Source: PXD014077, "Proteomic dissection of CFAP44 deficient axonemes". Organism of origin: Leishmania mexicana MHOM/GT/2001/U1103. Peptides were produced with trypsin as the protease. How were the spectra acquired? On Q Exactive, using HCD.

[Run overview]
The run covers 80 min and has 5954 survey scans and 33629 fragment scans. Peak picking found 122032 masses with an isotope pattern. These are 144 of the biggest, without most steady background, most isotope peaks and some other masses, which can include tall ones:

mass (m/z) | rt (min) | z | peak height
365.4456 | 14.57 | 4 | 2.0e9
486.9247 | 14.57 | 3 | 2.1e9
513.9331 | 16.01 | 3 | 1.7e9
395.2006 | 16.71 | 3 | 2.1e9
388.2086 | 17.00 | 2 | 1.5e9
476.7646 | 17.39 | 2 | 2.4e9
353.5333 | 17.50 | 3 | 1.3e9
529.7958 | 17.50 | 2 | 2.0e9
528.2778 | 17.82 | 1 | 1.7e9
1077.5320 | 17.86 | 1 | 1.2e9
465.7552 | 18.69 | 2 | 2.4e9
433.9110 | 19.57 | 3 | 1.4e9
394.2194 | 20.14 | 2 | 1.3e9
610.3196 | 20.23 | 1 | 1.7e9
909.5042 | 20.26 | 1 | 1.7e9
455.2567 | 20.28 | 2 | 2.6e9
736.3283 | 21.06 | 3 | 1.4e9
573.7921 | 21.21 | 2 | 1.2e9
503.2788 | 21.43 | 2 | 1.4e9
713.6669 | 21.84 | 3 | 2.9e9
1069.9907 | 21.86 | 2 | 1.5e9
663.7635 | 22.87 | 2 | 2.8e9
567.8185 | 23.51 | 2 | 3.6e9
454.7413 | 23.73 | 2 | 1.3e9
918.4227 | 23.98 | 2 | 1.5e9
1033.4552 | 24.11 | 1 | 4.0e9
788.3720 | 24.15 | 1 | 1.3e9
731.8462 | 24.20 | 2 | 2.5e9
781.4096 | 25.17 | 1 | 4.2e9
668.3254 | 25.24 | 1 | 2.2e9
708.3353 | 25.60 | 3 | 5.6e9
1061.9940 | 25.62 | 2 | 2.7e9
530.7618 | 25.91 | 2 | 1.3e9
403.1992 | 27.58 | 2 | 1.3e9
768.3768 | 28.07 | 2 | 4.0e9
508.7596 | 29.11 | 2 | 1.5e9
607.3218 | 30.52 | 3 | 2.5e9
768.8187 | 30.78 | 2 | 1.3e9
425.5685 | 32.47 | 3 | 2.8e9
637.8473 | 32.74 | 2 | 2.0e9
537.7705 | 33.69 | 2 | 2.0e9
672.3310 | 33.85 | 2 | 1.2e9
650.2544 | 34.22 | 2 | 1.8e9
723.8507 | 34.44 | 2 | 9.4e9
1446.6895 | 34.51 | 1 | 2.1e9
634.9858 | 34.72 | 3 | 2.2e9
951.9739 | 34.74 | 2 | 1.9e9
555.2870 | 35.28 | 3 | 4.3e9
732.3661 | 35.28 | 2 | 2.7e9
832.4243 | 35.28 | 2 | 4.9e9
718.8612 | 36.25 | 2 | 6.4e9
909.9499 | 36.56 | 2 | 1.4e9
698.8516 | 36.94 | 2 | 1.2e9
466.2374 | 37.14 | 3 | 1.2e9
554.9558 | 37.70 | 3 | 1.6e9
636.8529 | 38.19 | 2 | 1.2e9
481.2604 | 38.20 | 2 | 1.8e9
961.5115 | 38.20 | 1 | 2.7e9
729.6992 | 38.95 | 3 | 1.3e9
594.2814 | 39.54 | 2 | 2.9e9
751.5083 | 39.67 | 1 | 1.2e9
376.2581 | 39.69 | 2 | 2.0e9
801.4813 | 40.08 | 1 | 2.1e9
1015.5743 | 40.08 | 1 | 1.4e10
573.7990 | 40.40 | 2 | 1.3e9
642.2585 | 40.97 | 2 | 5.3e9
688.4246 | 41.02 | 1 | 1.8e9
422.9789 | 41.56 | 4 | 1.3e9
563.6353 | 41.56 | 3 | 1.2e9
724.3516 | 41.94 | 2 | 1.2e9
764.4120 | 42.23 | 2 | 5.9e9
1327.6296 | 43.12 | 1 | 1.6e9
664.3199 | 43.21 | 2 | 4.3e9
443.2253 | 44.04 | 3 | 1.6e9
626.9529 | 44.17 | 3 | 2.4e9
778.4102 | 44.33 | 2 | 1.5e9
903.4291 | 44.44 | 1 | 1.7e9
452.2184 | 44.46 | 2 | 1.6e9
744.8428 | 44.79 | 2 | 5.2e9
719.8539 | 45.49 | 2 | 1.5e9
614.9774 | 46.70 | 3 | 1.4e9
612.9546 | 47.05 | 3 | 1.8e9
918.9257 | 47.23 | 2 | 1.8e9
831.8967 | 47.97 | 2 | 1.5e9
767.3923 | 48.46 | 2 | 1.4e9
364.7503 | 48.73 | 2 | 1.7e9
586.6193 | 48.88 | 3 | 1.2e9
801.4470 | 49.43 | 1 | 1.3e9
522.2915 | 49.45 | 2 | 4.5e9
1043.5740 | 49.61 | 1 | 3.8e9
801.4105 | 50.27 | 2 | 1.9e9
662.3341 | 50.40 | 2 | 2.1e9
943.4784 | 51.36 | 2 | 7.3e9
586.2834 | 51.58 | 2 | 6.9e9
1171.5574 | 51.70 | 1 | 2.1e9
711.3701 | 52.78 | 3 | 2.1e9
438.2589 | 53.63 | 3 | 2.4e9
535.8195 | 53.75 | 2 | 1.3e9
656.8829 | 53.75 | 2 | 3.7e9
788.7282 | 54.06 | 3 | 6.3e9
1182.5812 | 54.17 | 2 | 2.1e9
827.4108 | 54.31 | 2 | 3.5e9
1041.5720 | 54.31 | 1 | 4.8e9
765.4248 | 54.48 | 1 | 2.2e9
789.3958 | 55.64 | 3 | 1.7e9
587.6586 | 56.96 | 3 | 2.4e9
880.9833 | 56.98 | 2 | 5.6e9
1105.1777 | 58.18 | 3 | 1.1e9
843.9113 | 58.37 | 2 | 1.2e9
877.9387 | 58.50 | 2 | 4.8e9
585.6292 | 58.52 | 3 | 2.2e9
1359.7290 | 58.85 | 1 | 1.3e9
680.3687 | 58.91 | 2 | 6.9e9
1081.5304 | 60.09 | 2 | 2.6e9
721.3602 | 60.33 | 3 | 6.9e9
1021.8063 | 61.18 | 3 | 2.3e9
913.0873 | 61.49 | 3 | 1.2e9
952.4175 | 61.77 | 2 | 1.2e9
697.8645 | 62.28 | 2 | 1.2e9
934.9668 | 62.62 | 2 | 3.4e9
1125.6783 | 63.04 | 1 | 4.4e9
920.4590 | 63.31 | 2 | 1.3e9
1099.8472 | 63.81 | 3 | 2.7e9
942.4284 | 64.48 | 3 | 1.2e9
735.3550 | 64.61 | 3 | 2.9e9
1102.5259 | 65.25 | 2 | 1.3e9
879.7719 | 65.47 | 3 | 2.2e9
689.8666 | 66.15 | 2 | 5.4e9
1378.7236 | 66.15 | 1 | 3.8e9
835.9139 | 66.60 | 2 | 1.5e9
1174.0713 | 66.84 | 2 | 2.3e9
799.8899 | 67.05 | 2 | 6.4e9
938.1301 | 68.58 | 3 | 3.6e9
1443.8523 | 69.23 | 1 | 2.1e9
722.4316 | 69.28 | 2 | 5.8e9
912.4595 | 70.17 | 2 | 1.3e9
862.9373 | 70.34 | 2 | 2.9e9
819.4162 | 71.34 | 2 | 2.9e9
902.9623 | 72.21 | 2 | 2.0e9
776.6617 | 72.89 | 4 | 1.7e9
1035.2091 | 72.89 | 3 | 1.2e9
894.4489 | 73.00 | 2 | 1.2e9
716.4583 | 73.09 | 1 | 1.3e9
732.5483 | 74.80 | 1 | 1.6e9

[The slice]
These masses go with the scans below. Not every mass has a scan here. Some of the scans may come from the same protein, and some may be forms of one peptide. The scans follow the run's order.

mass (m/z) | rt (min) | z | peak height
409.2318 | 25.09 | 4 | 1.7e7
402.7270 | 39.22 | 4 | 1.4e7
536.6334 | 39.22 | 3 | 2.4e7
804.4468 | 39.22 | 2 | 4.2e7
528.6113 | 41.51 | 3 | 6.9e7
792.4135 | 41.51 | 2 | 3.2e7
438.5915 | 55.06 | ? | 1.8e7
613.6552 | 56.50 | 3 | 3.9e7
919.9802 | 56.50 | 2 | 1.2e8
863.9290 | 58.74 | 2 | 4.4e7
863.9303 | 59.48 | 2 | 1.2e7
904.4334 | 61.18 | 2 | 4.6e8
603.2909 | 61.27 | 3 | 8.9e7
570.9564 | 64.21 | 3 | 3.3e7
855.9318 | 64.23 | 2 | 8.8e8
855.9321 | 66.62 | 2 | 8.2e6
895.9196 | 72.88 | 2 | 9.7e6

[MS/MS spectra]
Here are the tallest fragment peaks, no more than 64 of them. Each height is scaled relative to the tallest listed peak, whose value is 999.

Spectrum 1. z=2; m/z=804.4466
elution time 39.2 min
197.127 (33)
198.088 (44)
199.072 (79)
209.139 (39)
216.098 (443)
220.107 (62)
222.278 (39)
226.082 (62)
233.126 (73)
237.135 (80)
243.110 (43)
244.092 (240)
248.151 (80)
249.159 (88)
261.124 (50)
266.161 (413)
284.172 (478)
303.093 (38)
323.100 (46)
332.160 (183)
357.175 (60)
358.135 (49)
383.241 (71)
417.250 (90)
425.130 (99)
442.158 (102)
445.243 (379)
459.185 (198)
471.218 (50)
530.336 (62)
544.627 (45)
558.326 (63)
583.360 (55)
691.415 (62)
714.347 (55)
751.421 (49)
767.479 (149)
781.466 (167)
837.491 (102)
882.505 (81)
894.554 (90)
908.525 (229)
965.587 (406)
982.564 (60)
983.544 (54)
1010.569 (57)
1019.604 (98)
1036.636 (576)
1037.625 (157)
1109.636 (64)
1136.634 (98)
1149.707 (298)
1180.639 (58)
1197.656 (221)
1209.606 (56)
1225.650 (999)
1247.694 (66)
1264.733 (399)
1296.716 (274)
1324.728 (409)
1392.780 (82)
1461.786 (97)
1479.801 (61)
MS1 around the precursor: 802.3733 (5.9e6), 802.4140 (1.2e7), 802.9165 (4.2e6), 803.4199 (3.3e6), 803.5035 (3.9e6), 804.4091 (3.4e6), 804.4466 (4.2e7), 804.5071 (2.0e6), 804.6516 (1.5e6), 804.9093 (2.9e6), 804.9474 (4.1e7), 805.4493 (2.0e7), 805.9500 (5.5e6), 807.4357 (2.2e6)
Candidate peptides:
- TNQDLAALRLEVHK, 99%
Assignments: b2-H2O (198.088); b2-NH3 (199.072); internal-VH-CO (209.139); b2 (216.098); internal-VH (237.135); internal-NQ (243.110); internal-QD (244.092); y2-H2O (266.161); y2 (284.172); internal-QDL (357.175); internal-NQD (358.135); y3 (383.241); b4-NH3 (442.158); b4 (459.185); internal-NQDL (471.218); b7 (714.347); y6 (781.466); y7 (894.554); y8 (965.587); b9 (983.544); y9-NH3 (1019.604); y9 (1036.636); y10 (1149.707); a11 (1197.656); b11 (1225.650); y11-NH3 (1247.694); y11 (1264.733); b12 (1324.728); y12 (1392.780); b13 (1461.786)

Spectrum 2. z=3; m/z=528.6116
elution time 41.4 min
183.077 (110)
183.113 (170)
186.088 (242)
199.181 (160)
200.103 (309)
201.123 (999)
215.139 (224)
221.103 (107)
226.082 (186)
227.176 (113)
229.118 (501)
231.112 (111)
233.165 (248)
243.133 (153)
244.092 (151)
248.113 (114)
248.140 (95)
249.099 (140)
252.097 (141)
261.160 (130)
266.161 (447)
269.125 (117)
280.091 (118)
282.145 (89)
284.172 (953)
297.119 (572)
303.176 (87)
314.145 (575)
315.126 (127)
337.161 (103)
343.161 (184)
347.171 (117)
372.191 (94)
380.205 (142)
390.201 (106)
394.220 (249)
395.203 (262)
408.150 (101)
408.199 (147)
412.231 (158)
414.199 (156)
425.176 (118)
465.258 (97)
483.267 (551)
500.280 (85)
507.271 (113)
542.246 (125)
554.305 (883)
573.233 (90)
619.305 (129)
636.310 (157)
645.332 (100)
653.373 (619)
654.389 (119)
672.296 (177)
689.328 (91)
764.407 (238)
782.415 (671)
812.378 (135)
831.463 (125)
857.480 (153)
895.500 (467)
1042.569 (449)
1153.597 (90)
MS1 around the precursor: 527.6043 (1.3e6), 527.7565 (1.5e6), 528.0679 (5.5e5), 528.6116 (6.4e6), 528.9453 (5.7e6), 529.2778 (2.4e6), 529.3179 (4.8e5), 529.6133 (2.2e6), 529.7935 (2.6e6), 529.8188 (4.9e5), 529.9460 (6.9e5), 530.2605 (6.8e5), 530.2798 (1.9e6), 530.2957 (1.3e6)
Candidate peptides:
- VENAQFLEVAAQHK, 99%
Assignments: internal-NA (186.088); internal-AQ (200.103); a2 (201.123); internal-LE-CO (215.139); internal-EN-H2O (226.082); b2 (229.118); internal-FL-CO (233.165); internal-LE (243.133); internal-EN (244.092); internal-FL (261.160); y2-H2O (266.161); y2 (284.172); internal-NAQ (314.145); internal-AQH (337.161); b3 (343.161); internal-AQF (347.171); internal-FLE-H2O (372.191); internal-FLE (390.201); y3-H2O (394.220); y3-NH3 (395.203); internal-AAQH (408.199); y3 (412.231); b4 (414.199); y4-H2O (465.258); y4 (483.267); y5 (554.305); y6 (653.373); b6-NH3 (672.296); b6 (689.328); y7-H2O (764.407); y7 (782.415); y8 (895.500); y9 (1042.569); y10-NH3 (1153.597)

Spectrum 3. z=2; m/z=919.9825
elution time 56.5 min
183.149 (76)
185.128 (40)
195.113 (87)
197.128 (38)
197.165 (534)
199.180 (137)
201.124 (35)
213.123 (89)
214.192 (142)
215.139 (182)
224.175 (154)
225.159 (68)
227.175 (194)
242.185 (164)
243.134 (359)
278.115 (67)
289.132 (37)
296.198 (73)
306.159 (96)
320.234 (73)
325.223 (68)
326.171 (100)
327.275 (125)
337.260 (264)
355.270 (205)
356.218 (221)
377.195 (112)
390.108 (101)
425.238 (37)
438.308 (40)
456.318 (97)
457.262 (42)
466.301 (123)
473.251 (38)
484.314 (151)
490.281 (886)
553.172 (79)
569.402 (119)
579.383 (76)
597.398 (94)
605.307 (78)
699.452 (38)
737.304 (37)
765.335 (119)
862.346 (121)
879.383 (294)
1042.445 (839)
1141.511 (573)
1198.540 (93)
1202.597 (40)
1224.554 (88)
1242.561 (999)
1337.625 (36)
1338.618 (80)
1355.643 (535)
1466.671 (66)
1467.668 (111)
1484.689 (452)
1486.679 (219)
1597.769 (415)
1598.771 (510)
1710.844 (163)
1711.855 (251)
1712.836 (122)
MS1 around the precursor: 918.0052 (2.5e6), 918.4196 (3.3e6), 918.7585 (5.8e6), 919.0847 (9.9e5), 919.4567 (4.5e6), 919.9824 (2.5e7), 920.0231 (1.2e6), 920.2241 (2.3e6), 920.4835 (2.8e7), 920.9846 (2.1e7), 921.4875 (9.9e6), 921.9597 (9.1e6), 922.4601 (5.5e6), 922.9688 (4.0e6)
Candidate peptides:
- KLLELTVYNC[Carbamidomethyl]DLAMR, 99%
Assignments: internal-LA (185.128); internal-LT-H2O (197.128); internal-LL-CO (199.180); internal-TV (201.124); a2 (214.192); internal-LT (215.139); b2-H2O (224.175); b2-NH3 (225.159); internal-LL (227.175); b2 (242.185); internal-LE (243.134); internal-YN (278.115); y2-NH3 (289.132); y2 (306.159); a3 (327.275); b3-H2O (337.260); b3 (355.270); internal-LLE (356.218); y3 (377.195); internal-NC[Carbamidomethyl]D (390.108); a4 (456.318); b4-H2O (466.301); y4-NH3 (473.251); b4 (484.314); y4 (490.281); internal-YNC[Carbamidomethyl]D (553.172); a5 (569.402); b5-H2O (579.383); b5 (597.398); y5 (605.307); y6 (765.335); y7-NH3 (862.346); y7 (879.383); y8 (1042.445); y9 (1141.511); y10-H2O (1224.554); y10 (1242.561); y11-H2O (1337.625); y11-NH3 (1338.618); y11 (1355.643); y12-H2O (1466.671); y12-NH3 (1467.668); y12 (1484.689); y13 (1597.769); y13 iso1 (1598.771); y14 (1710.844); y14 iso1 (1711.855)

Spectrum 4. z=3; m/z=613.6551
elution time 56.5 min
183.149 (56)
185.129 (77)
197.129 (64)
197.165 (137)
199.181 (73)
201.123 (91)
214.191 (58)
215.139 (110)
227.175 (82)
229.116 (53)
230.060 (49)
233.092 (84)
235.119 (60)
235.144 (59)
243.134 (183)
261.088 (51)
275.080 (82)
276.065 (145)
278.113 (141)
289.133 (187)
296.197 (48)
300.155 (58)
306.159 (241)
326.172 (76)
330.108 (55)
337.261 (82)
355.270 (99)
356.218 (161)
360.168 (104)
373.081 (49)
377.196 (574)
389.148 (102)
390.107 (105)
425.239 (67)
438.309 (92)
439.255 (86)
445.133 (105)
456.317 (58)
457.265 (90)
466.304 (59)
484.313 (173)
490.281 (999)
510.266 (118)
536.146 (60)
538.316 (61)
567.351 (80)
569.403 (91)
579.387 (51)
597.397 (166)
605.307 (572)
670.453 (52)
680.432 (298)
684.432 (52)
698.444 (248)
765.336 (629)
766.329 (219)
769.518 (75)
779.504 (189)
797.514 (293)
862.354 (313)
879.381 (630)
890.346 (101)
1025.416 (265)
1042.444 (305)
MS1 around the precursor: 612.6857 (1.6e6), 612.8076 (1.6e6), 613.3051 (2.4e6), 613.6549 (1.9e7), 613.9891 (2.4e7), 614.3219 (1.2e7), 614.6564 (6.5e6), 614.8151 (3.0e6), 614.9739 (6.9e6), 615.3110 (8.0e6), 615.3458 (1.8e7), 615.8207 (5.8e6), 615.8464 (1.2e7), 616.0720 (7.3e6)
The same neutral mass as scan 3, in a different charge state and at about the same time. Shared peaks include that scan's b5, y2, y3, y4, y5, y6, y7 and y8.
Candidate peptides:
- KLLELTVYNC[Carbamidomethyl]DLAMR, 99%
Assignments: internal-LA (185.129); internal-LT-H2O (197.129); internal-LL-CO (199.181); internal-TV (201.123); a2 (214.191); internal-LT (215.139); internal-LL (227.175); internal-LE (243.134); internal-NC[Carbamidomethyl] (275.080); internal-C[Carbamidomethyl]D (276.065); internal-YN (278.113); y2-NH3 (289.133); internal-DLA (300.155); y2 (306.159); b3-H2O (337.261); b3 (355.270); internal-LLE (356.218); y3-NH3 (360.168); y3 (377.196); internal-C[Carbamidomethyl]DL (389.148); internal-NC[Carbamidomethyl]D (390.107); a4 (456.317); internal-LELT (457.265); b4-H2O (466.304); b4 (484.313); y4 (490.281); a5 (569.403); b5-H2O (579.387); b5 (597.397); y5 (605.307); a6 (670.453); b6-H2O (680.432); b6 (698.444); y6 (765.336); a7 (769.518); b7-H2O (779.504); b7 (797.514); y7-NH3 (862.354); y7 (879.381); y8-NH3 (1025.416); y8 (1042.444)

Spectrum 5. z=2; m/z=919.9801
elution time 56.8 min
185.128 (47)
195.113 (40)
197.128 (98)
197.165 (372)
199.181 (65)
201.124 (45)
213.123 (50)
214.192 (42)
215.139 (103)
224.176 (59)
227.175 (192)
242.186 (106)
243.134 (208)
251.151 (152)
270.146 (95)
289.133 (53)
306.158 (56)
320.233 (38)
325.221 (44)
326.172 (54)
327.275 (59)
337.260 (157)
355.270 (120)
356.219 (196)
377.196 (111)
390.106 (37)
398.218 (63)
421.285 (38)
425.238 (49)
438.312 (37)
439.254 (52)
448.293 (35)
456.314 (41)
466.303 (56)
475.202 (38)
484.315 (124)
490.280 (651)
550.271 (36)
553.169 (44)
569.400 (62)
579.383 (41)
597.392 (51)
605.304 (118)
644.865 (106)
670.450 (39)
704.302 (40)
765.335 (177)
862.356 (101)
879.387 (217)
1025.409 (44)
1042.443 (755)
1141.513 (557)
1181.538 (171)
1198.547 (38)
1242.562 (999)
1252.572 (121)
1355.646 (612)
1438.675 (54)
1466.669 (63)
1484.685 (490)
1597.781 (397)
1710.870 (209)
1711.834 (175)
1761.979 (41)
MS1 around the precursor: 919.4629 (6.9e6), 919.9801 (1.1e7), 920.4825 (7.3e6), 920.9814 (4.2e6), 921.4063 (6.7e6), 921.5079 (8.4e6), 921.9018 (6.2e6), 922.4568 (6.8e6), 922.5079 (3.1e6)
The same neutral mass as scan 4, in a different charge state and at about the same time. Shared peaks include that scan's b5, y2, y3, y4, y5, y6, y7 and y8.
Candidate peptides:
- KLLELTVYNC[Carbamidomethyl]DLAMR, 99%
Assignments: internal-LA (185.128); internal-LT-H2O (197.128); internal-LL-CO (199.181); internal-TV (201.124); a2 (214.192); internal-LT (215.139); b2-H2O (224.176); internal-LL (227.175); b2 (242.186); internal-LE (243.134); y2-NH3 (289.133); y2 (306.158); a3 (327.275); b3-H2O (337.260); b3 (355.270); internal-LLE (356.219); y3 (377.196); internal-NC[Carbamidomethyl]D (390.106); b4-H2O (466.303); b4 (484.315); y4 (490.280); internal-YNC[Carbamidomethyl]D (553.169); a5 (569.400); b5-H2O (579.383); b5 (597.392); y5 (605.304); y6 (765.335); y7-NH3 (862.356); y7 (879.387); y8-NH3 (1025.409); y8 (1042.443); y9 (1141.513); y10 (1242.562); y11 (1355.646); y12-H2O (1466.669); y12 (1484.685); y13 (1597.781); y14 (1710.870)

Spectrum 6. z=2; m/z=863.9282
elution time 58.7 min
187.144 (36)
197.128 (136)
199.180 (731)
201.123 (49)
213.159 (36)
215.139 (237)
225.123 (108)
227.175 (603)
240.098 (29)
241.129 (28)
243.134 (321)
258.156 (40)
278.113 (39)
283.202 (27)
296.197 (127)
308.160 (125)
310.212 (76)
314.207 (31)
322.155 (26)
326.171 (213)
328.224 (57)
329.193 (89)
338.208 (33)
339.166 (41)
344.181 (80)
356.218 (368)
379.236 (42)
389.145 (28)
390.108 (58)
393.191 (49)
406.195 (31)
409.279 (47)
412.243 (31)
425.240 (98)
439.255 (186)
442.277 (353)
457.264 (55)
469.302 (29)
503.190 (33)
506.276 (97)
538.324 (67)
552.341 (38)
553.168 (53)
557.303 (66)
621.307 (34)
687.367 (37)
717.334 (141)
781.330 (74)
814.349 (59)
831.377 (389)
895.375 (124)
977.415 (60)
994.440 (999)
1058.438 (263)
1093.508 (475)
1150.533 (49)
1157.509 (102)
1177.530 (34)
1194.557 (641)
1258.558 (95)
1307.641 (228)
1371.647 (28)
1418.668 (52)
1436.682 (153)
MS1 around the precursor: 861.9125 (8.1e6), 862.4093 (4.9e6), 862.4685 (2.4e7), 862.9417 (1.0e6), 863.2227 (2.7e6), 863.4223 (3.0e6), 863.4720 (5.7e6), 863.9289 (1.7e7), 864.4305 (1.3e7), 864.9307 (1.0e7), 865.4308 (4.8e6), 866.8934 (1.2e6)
Candidate peptides:
- LLELTVYNC[Carbamidomethyl]DLAM[Oxidation]R, 99%
Assignments: a2 (199.180); b2 (227.175); y2-CH4SO (258.156); internal-LTV-H2O (296.197); internal-LTV (314.207); y2 (322.155); internal-ELT-H2O (326.171); a3 (328.224); y3-CH4SO (329.193); b3-H2O (338.208); internal-ELT (344.181); b3 (356.218); internal-NC[Carbamidomethyl]D (390.108); y3 (393.191); y4-CH4SO (442.277); internal-LELT (457.264); b4 (469.302); internal-NC[Carbamidomethyl]DL (503.190); y4 (506.276); b5-H2O (552.341); internal-YNC[Carbamidomethyl]D (553.168); y5-CH4SO (557.303); y5 (621.307); y6-CH4SO (717.334); y6 (781.330); y7-CH4SO (831.377); y7 (895.375); y8-CH4SO (994.440); y8 (1058.438); y9-CH4SO (1093.508); y9 (1157.509); y10-CH4SO (1194.557); y10 (1258.558); y11-CH4SO (1307.641); y11 (1371.647); y12-CH4SO (1436.682)

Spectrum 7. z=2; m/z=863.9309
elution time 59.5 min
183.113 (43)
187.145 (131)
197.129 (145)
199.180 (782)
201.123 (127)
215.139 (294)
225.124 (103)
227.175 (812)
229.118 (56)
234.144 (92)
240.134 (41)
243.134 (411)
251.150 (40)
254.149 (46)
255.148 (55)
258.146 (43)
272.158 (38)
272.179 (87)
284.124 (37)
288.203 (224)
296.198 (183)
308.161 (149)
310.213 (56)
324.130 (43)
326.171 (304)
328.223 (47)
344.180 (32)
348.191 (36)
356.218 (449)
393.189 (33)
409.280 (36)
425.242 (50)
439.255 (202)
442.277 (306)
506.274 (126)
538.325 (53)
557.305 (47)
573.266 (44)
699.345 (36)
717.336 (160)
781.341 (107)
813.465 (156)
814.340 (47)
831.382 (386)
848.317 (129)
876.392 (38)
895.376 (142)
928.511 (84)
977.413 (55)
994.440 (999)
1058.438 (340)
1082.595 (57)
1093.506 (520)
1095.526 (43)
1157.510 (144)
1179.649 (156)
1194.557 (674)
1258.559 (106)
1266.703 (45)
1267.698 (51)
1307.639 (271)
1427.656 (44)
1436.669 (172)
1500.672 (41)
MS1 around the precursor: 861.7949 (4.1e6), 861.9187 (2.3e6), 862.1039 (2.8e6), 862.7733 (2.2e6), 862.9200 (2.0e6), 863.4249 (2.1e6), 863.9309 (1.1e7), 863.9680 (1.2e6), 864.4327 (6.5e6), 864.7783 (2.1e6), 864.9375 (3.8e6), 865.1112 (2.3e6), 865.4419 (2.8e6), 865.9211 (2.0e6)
Same precursor as scan 6. Shared peaks include scan 6's b3, y3, y4, y6, y7, y8, y9 and y10.
Candidate peptides:
- LLELTVYNC[Carbamidomethyl]DLAM[Oxidation]R, 99%
Assignments: a2 (199.180); b2 (227.175); internal-ELT-H2O (326.171); a3 (328.223); internal-ELT (344.180); b3 (356.218); y3 (393.189); y4-CH4SO (442.277); y4 (506.274); y5-CH4SO (557.305); y6-CH4SO (717.336); y6 (781.341); y7-CH4SO (831.382); y7 (895.376); b8-H2O (928.511); y8-CH4SO (994.440); y8 (1058.438); y9-CH4SO (1093.506); y9 (1157.510); y10-CH4SO (1194.557); y10 (1258.559); y11-CH4SO (1307.639); y12 (1500.672)

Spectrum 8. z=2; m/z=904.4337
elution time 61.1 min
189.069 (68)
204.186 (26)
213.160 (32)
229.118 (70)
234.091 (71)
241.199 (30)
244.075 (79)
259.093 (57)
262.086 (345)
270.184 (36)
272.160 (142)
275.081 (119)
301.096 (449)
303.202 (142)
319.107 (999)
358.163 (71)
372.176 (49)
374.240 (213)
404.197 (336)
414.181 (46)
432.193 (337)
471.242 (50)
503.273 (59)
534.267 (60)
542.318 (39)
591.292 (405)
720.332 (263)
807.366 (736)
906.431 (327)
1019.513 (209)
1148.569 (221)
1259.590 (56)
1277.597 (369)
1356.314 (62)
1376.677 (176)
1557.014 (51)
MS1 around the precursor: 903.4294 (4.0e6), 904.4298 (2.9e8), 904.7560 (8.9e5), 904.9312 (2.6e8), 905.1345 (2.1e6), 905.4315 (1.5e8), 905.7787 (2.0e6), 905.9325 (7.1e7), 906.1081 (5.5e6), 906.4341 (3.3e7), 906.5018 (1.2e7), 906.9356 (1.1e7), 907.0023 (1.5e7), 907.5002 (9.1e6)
Candidate peptides:
- C[Carbamidomethyl]TGLVEELVSEGC[Carbamidomethyl]AGVK, 99%
Assignments: internal-LV (213.160); internal-VE (229.118); a2 (234.091); b2-H2O (244.075); internal-EE (259.093); b2 (262.086); internal-GLV (270.184); internal-TGL (272.160); b3-H2O (301.096); y3 (303.202); b3 (319.107); internal-VEE (358.163); internal-EEL (372.176); y4 (374.240); a4 (404.197); b4-H2O (414.181); b4 (432.193); internal-LVEE (471.242); y5 (534.267); y6 (591.292); y7 (720.332); y8 (807.366); y9 (906.431); y10 (1019.513); y11 (1148.569); y12-H2O (1259.590); y12 (1277.597); y13 (1376.677)

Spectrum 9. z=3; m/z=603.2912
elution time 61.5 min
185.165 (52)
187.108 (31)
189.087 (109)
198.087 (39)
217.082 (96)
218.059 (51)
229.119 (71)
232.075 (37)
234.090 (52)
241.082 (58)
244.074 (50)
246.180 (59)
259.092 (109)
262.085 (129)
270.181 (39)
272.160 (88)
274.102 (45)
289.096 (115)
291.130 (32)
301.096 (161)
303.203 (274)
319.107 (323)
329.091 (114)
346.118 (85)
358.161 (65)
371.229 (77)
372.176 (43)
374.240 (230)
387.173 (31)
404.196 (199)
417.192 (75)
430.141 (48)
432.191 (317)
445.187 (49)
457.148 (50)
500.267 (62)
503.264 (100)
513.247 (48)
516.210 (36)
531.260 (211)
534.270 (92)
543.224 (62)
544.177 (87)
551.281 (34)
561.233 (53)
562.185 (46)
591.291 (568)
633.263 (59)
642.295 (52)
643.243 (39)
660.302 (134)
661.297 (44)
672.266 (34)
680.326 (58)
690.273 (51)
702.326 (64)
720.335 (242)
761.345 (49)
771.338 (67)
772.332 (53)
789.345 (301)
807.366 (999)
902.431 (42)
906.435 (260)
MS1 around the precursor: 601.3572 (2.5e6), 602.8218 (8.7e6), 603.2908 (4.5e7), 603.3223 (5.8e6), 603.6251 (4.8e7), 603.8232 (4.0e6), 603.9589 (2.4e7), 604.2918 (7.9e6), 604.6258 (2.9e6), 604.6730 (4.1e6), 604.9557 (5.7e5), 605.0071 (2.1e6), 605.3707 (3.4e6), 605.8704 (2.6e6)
The same neutral mass as scan 8, at another charge and at about the same time. Recurring here: that scan's b4, y3, y4, y5, y6, y7, y8 and y9.
Candidate peptides:
- C[Carbamidomethyl]TGLVEELVSEGC[Carbamidomethyl]AGVK, 99%
Assignments: internal-VS (187.108); internal-SE-CO (189.087); internal-SE (217.082); internal-GC[Carbamidomethyl] (218.059); internal-VE (229.119); internal-C[Carbamidomethyl]A (232.075); a2 (234.090); internal-EE-H2O (241.082); b2-H2O (244.074); y2 (246.180); internal-EE (259.092); b2 (262.085); internal-GLV (270.181); internal-TGL (272.160); internal-SEG (274.102); internal-GC[Carbamidomethyl]A (289.096); b3-H2O (301.096); y3 (303.203); b3 (319.107); internal-GC[Carbamidomethyl]AG (346.118); internal-VEE (358.161); internal-TGLV (371.229); internal-EEL (372.176); y4 (374.240); a4 (404.196); b4 (432.191); a5 (503.264); b5-H2O (513.247); b5 (531.260); y5 (534.270); y6 (591.291); b6-H2O (642.295); b6 (660.302); y13-NH3++ (680.326); y7-H2O (702.326); y7 (720.335); a7 (761.345); b7-H2O (771.338); b7 (789.345); y8 (807.366); b8 (902.431); y9 (906.435)

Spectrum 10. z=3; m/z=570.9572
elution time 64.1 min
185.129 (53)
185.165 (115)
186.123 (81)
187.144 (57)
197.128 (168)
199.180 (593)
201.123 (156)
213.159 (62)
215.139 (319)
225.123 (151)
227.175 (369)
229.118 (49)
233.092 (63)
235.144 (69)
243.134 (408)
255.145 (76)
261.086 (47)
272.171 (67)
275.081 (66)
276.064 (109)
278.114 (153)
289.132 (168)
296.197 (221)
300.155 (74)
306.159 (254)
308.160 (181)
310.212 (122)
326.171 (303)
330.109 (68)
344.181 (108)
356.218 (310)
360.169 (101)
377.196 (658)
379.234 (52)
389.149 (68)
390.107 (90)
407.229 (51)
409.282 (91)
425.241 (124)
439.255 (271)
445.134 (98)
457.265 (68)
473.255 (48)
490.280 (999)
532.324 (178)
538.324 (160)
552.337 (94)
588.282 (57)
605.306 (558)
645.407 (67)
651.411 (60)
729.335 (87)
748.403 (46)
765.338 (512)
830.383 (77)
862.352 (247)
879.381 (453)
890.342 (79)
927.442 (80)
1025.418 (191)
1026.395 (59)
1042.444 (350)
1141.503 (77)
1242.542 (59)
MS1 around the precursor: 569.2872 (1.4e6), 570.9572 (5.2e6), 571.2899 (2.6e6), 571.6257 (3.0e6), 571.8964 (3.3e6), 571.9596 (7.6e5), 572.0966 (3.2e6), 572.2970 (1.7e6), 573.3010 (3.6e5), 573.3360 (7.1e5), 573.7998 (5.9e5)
Compared with scan 6, the neutral mass is about 15.99 Da lighter. Recurring here: that scan's b2 and b3. Moved by the same mass: that scan's y2 to 306.159, y3 to 377.196, y4 to 490.280, y5 to 605.306, y6 to 765.338.
Candidate peptides:
- LLELTVYNC[Carbamidomethyl]DLAMR, 98%
Assignments: internal-LA (185.129); internal-LT-CO (187.144); internal-LT-H2O (197.128); a2 (199.180); internal-TV (201.123); internal-LT (215.139); internal-LE-H2O (225.123); b2 (227.175); internal-DL (229.118); internal-LE (243.134); internal-NC[Carbamidomethyl] (275.081); internal-C[Carbamidomethyl]D (276.064); internal-YN (278.114); y2-NH3 (289.132); internal-DLA (300.155); y2 (306.159); internal-ELT-H2O (326.171); internal-ELT (344.181); b3 (356.218); y3-NH3 (360.169); y3 (377.196); internal-C[Carbamidomethyl]DL (389.149); internal-NC[Carbamidomethyl]D (390.107); internal-LELT (457.265); y4-NH3 (473.255); y4 (490.280); b5-H2O (552.337); y5-NH3 (588.282); y5 (605.306); b6-H2O (651.411); y6 (765.338); y7-NH3 (862.352); y7 (879.381); y8-NH3 (1025.418); y8 (1042.444); y9 (1141.503)

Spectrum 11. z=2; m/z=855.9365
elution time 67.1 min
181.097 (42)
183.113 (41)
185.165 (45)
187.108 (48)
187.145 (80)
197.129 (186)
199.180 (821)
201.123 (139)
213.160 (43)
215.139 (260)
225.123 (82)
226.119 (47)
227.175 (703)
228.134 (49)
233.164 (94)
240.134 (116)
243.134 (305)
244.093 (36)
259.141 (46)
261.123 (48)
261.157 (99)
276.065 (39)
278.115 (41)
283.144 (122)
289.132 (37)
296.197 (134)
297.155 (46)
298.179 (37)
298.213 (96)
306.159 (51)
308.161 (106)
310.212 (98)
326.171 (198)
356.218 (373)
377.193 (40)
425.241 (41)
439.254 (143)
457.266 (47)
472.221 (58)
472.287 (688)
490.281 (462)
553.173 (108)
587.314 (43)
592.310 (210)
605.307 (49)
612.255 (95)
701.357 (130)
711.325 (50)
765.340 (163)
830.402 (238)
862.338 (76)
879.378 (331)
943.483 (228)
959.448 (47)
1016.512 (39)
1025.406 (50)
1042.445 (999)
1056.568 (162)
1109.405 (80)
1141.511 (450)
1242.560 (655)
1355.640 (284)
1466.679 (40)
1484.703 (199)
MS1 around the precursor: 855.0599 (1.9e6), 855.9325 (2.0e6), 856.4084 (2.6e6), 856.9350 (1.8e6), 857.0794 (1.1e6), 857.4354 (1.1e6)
The same neutral mass as scan 10, at another charge, but 3 min later. Recurring here: scan 10's y2, y3, y4, y5, y6, y7, y8 and y9.
Candidate peptides:
- LLELTVYNC[Carbamidomethyl]DLAMR, 99%
Assignments: internal-TV-H2O (183.113); internal-LT-CO (187.145); internal-LT-H2O (197.129); a2 (199.180); internal-TV (201.123); internal-LT (215.139); internal-LE-H2O (225.123); b2 (227.175); internal-LE (243.134); internal-C[Carbamidomethyl]D (276.065); internal-YN (278.115); y2-NH3 (289.132); y2 (306.159); b3 (356.218); y3 (377.193); internal-LELT (457.266); y4 (490.281); internal-YNC[Carbamidomethyl]D (553.173); y5 (605.307); y6 (765.340); y7 (879.378); y8 (1042.445); y9 (1141.511); y10 (1242.560); y11 (1355.640); y12-H2O (1466.679)

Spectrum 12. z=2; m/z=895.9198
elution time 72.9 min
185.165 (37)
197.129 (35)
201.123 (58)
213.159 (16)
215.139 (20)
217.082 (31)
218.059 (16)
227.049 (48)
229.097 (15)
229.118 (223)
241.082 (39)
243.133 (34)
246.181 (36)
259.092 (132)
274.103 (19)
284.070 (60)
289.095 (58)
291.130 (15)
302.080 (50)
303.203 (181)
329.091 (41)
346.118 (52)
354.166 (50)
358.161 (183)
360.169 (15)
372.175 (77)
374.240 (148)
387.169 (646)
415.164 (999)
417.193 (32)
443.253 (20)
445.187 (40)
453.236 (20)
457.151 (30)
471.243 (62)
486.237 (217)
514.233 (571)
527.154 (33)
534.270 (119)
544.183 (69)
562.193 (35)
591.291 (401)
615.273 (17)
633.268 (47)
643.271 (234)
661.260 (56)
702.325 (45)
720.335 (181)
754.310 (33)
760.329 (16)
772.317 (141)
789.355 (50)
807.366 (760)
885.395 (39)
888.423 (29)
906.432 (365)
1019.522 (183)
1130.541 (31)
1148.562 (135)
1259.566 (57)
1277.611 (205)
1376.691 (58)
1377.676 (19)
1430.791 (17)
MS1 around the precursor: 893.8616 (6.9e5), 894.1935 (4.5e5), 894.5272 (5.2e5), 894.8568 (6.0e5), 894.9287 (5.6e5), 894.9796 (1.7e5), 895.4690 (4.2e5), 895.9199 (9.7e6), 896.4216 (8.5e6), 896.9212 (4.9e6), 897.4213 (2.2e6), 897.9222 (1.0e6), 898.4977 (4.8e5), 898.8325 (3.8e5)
Compared with scan 9, the neutral mass is about 17.03 Da lighter. The peaks in common include scan 9's y2, y3, y4, y5, y6, y7, y8 and y9. Shifted by that mass: that scan's b3 to 302.080, b4 to 415.164, b5 to 514.233, b6 to 643.271, b7 to 772.317.
Candidate peptides:
- C[Pyro-carbamidomethyl]TGLVEELVSEGC[Carbamidomethyl]AGVK, 75%
Assignments: internal-LV-CO (185.165); internal-VE-CO (201.123); internal-LV (213.159); internal-EL-CO (215.139); internal-SE (217.082); internal-GC[Carbamidomethyl] (218.059); b2-H2O (227.049); internal-VE (229.118); internal-EE-H2O (241.082); internal-EL (243.133); y2 (246.181); internal-EE (259.092); internal-SEG (274.103); b3-H2O (284.070); internal-GC[Carbamidomethyl]A (289.095); b3 (302.080); y3 (303.203); internal-GC[Carbamidomethyl]AG (346.118); internal-EEL-H2O (354.166); internal-VEE (358.161); internal-EEL (372.175); y4 (374.240); a4 (387.169); b4 (415.164); internal-LVEE (471.243); a5 (486.237); b5 (514.233); y5 (534.270); y6 (591.291); b6 (643.271); y7-H2O (702.325); y7 (720.335); b7-H2O (754.310); b7 (772.317); y8-H2O (789.355); y8 (807.366); b8 (885.395); y9-H2O (888.423); y9 (906.432); y10 (1019.522); y11-H2O (1130.541); y11 (1148.562); y12 (1277.611)

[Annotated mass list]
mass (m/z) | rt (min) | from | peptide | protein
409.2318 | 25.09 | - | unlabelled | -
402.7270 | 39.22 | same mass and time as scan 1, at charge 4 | TNQDLAALRLEVHK | Paraflagellar rod protein 1D (E9ALP7)
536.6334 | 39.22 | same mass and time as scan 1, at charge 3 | TNQDLAALRLEVHK | Paraflagellar rod protein 1D (E9ALP7)
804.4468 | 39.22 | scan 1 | TNQDLAALRLEVHK | Paraflagellar rod protein 1D (E9ALP7)
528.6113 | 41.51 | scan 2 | VENAQFLEVAAQHK | Paraflagellar rod protein 1D (E9ALP7)
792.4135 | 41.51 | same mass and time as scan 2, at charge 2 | VENAQFLEVAAQHK | Paraflagellar rod protein 1D (E9ALP7)
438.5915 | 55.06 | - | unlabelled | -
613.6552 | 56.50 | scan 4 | KLLELTVYNC[Carbamidomethyl]DLAMR | Paraflagellar rod protein 1D (E9ALP7)
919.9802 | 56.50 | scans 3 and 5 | KLLELTVYNC[Carbamidomethyl]DLAMR | Paraflagellar rod protein 1D (E9ALP7)
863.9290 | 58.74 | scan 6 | LLELTVYNC[Carbamidomethyl]DLAM[Oxidation]R | Paraflagellar rod protein 1D (E9ALP7)
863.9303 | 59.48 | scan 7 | LLELTVYNC[Carbamidomethyl]DLAM[Oxidation]R | Paraflagellar rod protein 1D (E9ALP7)
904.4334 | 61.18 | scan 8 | C[Carbamidomethyl]TGLVEELVSEGC[Carbamidomethyl]AGVK | Paraflagellar rod protein 1D (E9ALP7)
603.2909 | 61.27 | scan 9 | C[Carbamidomethyl]TGLVEELVSEGC[Carbamidomethyl]AGVK | Paraflagellar rod protein 1D (E9ALP7)
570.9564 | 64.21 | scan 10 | LLELTVYNC[Carbamidomethyl]DLAMR | Paraflagellar rod protein 1D (E9ALP7)
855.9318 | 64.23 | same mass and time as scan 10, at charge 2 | LLELTVYNC[Carbamidomethyl]DLAMR | Paraflagellar rod protein 1D (E9ALP7)
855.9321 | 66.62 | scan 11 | LLELTVYNC[Carbamidomethyl]DLAMR | Paraflagellar rod protein 1D (E9ALP7)
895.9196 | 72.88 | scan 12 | C[Pyro-carbamidomethyl]TGLVEELVSEGC[Carbamidomethyl]AGVK (uncertain) | Paraflagellar rod protein 1D (E9ALP7), if the peptide is right

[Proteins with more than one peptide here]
- Scans 1, 2, 3, 4, 5, 6, 7, 8, 9, 10 and 11: 5 peptides of Paraflagellar rod protein 1D (LMXM_08_29_1760, E9ALP7). These scans cover residues 359-404 and 410-423 of its 595 residues. Scan 12 may belong here too.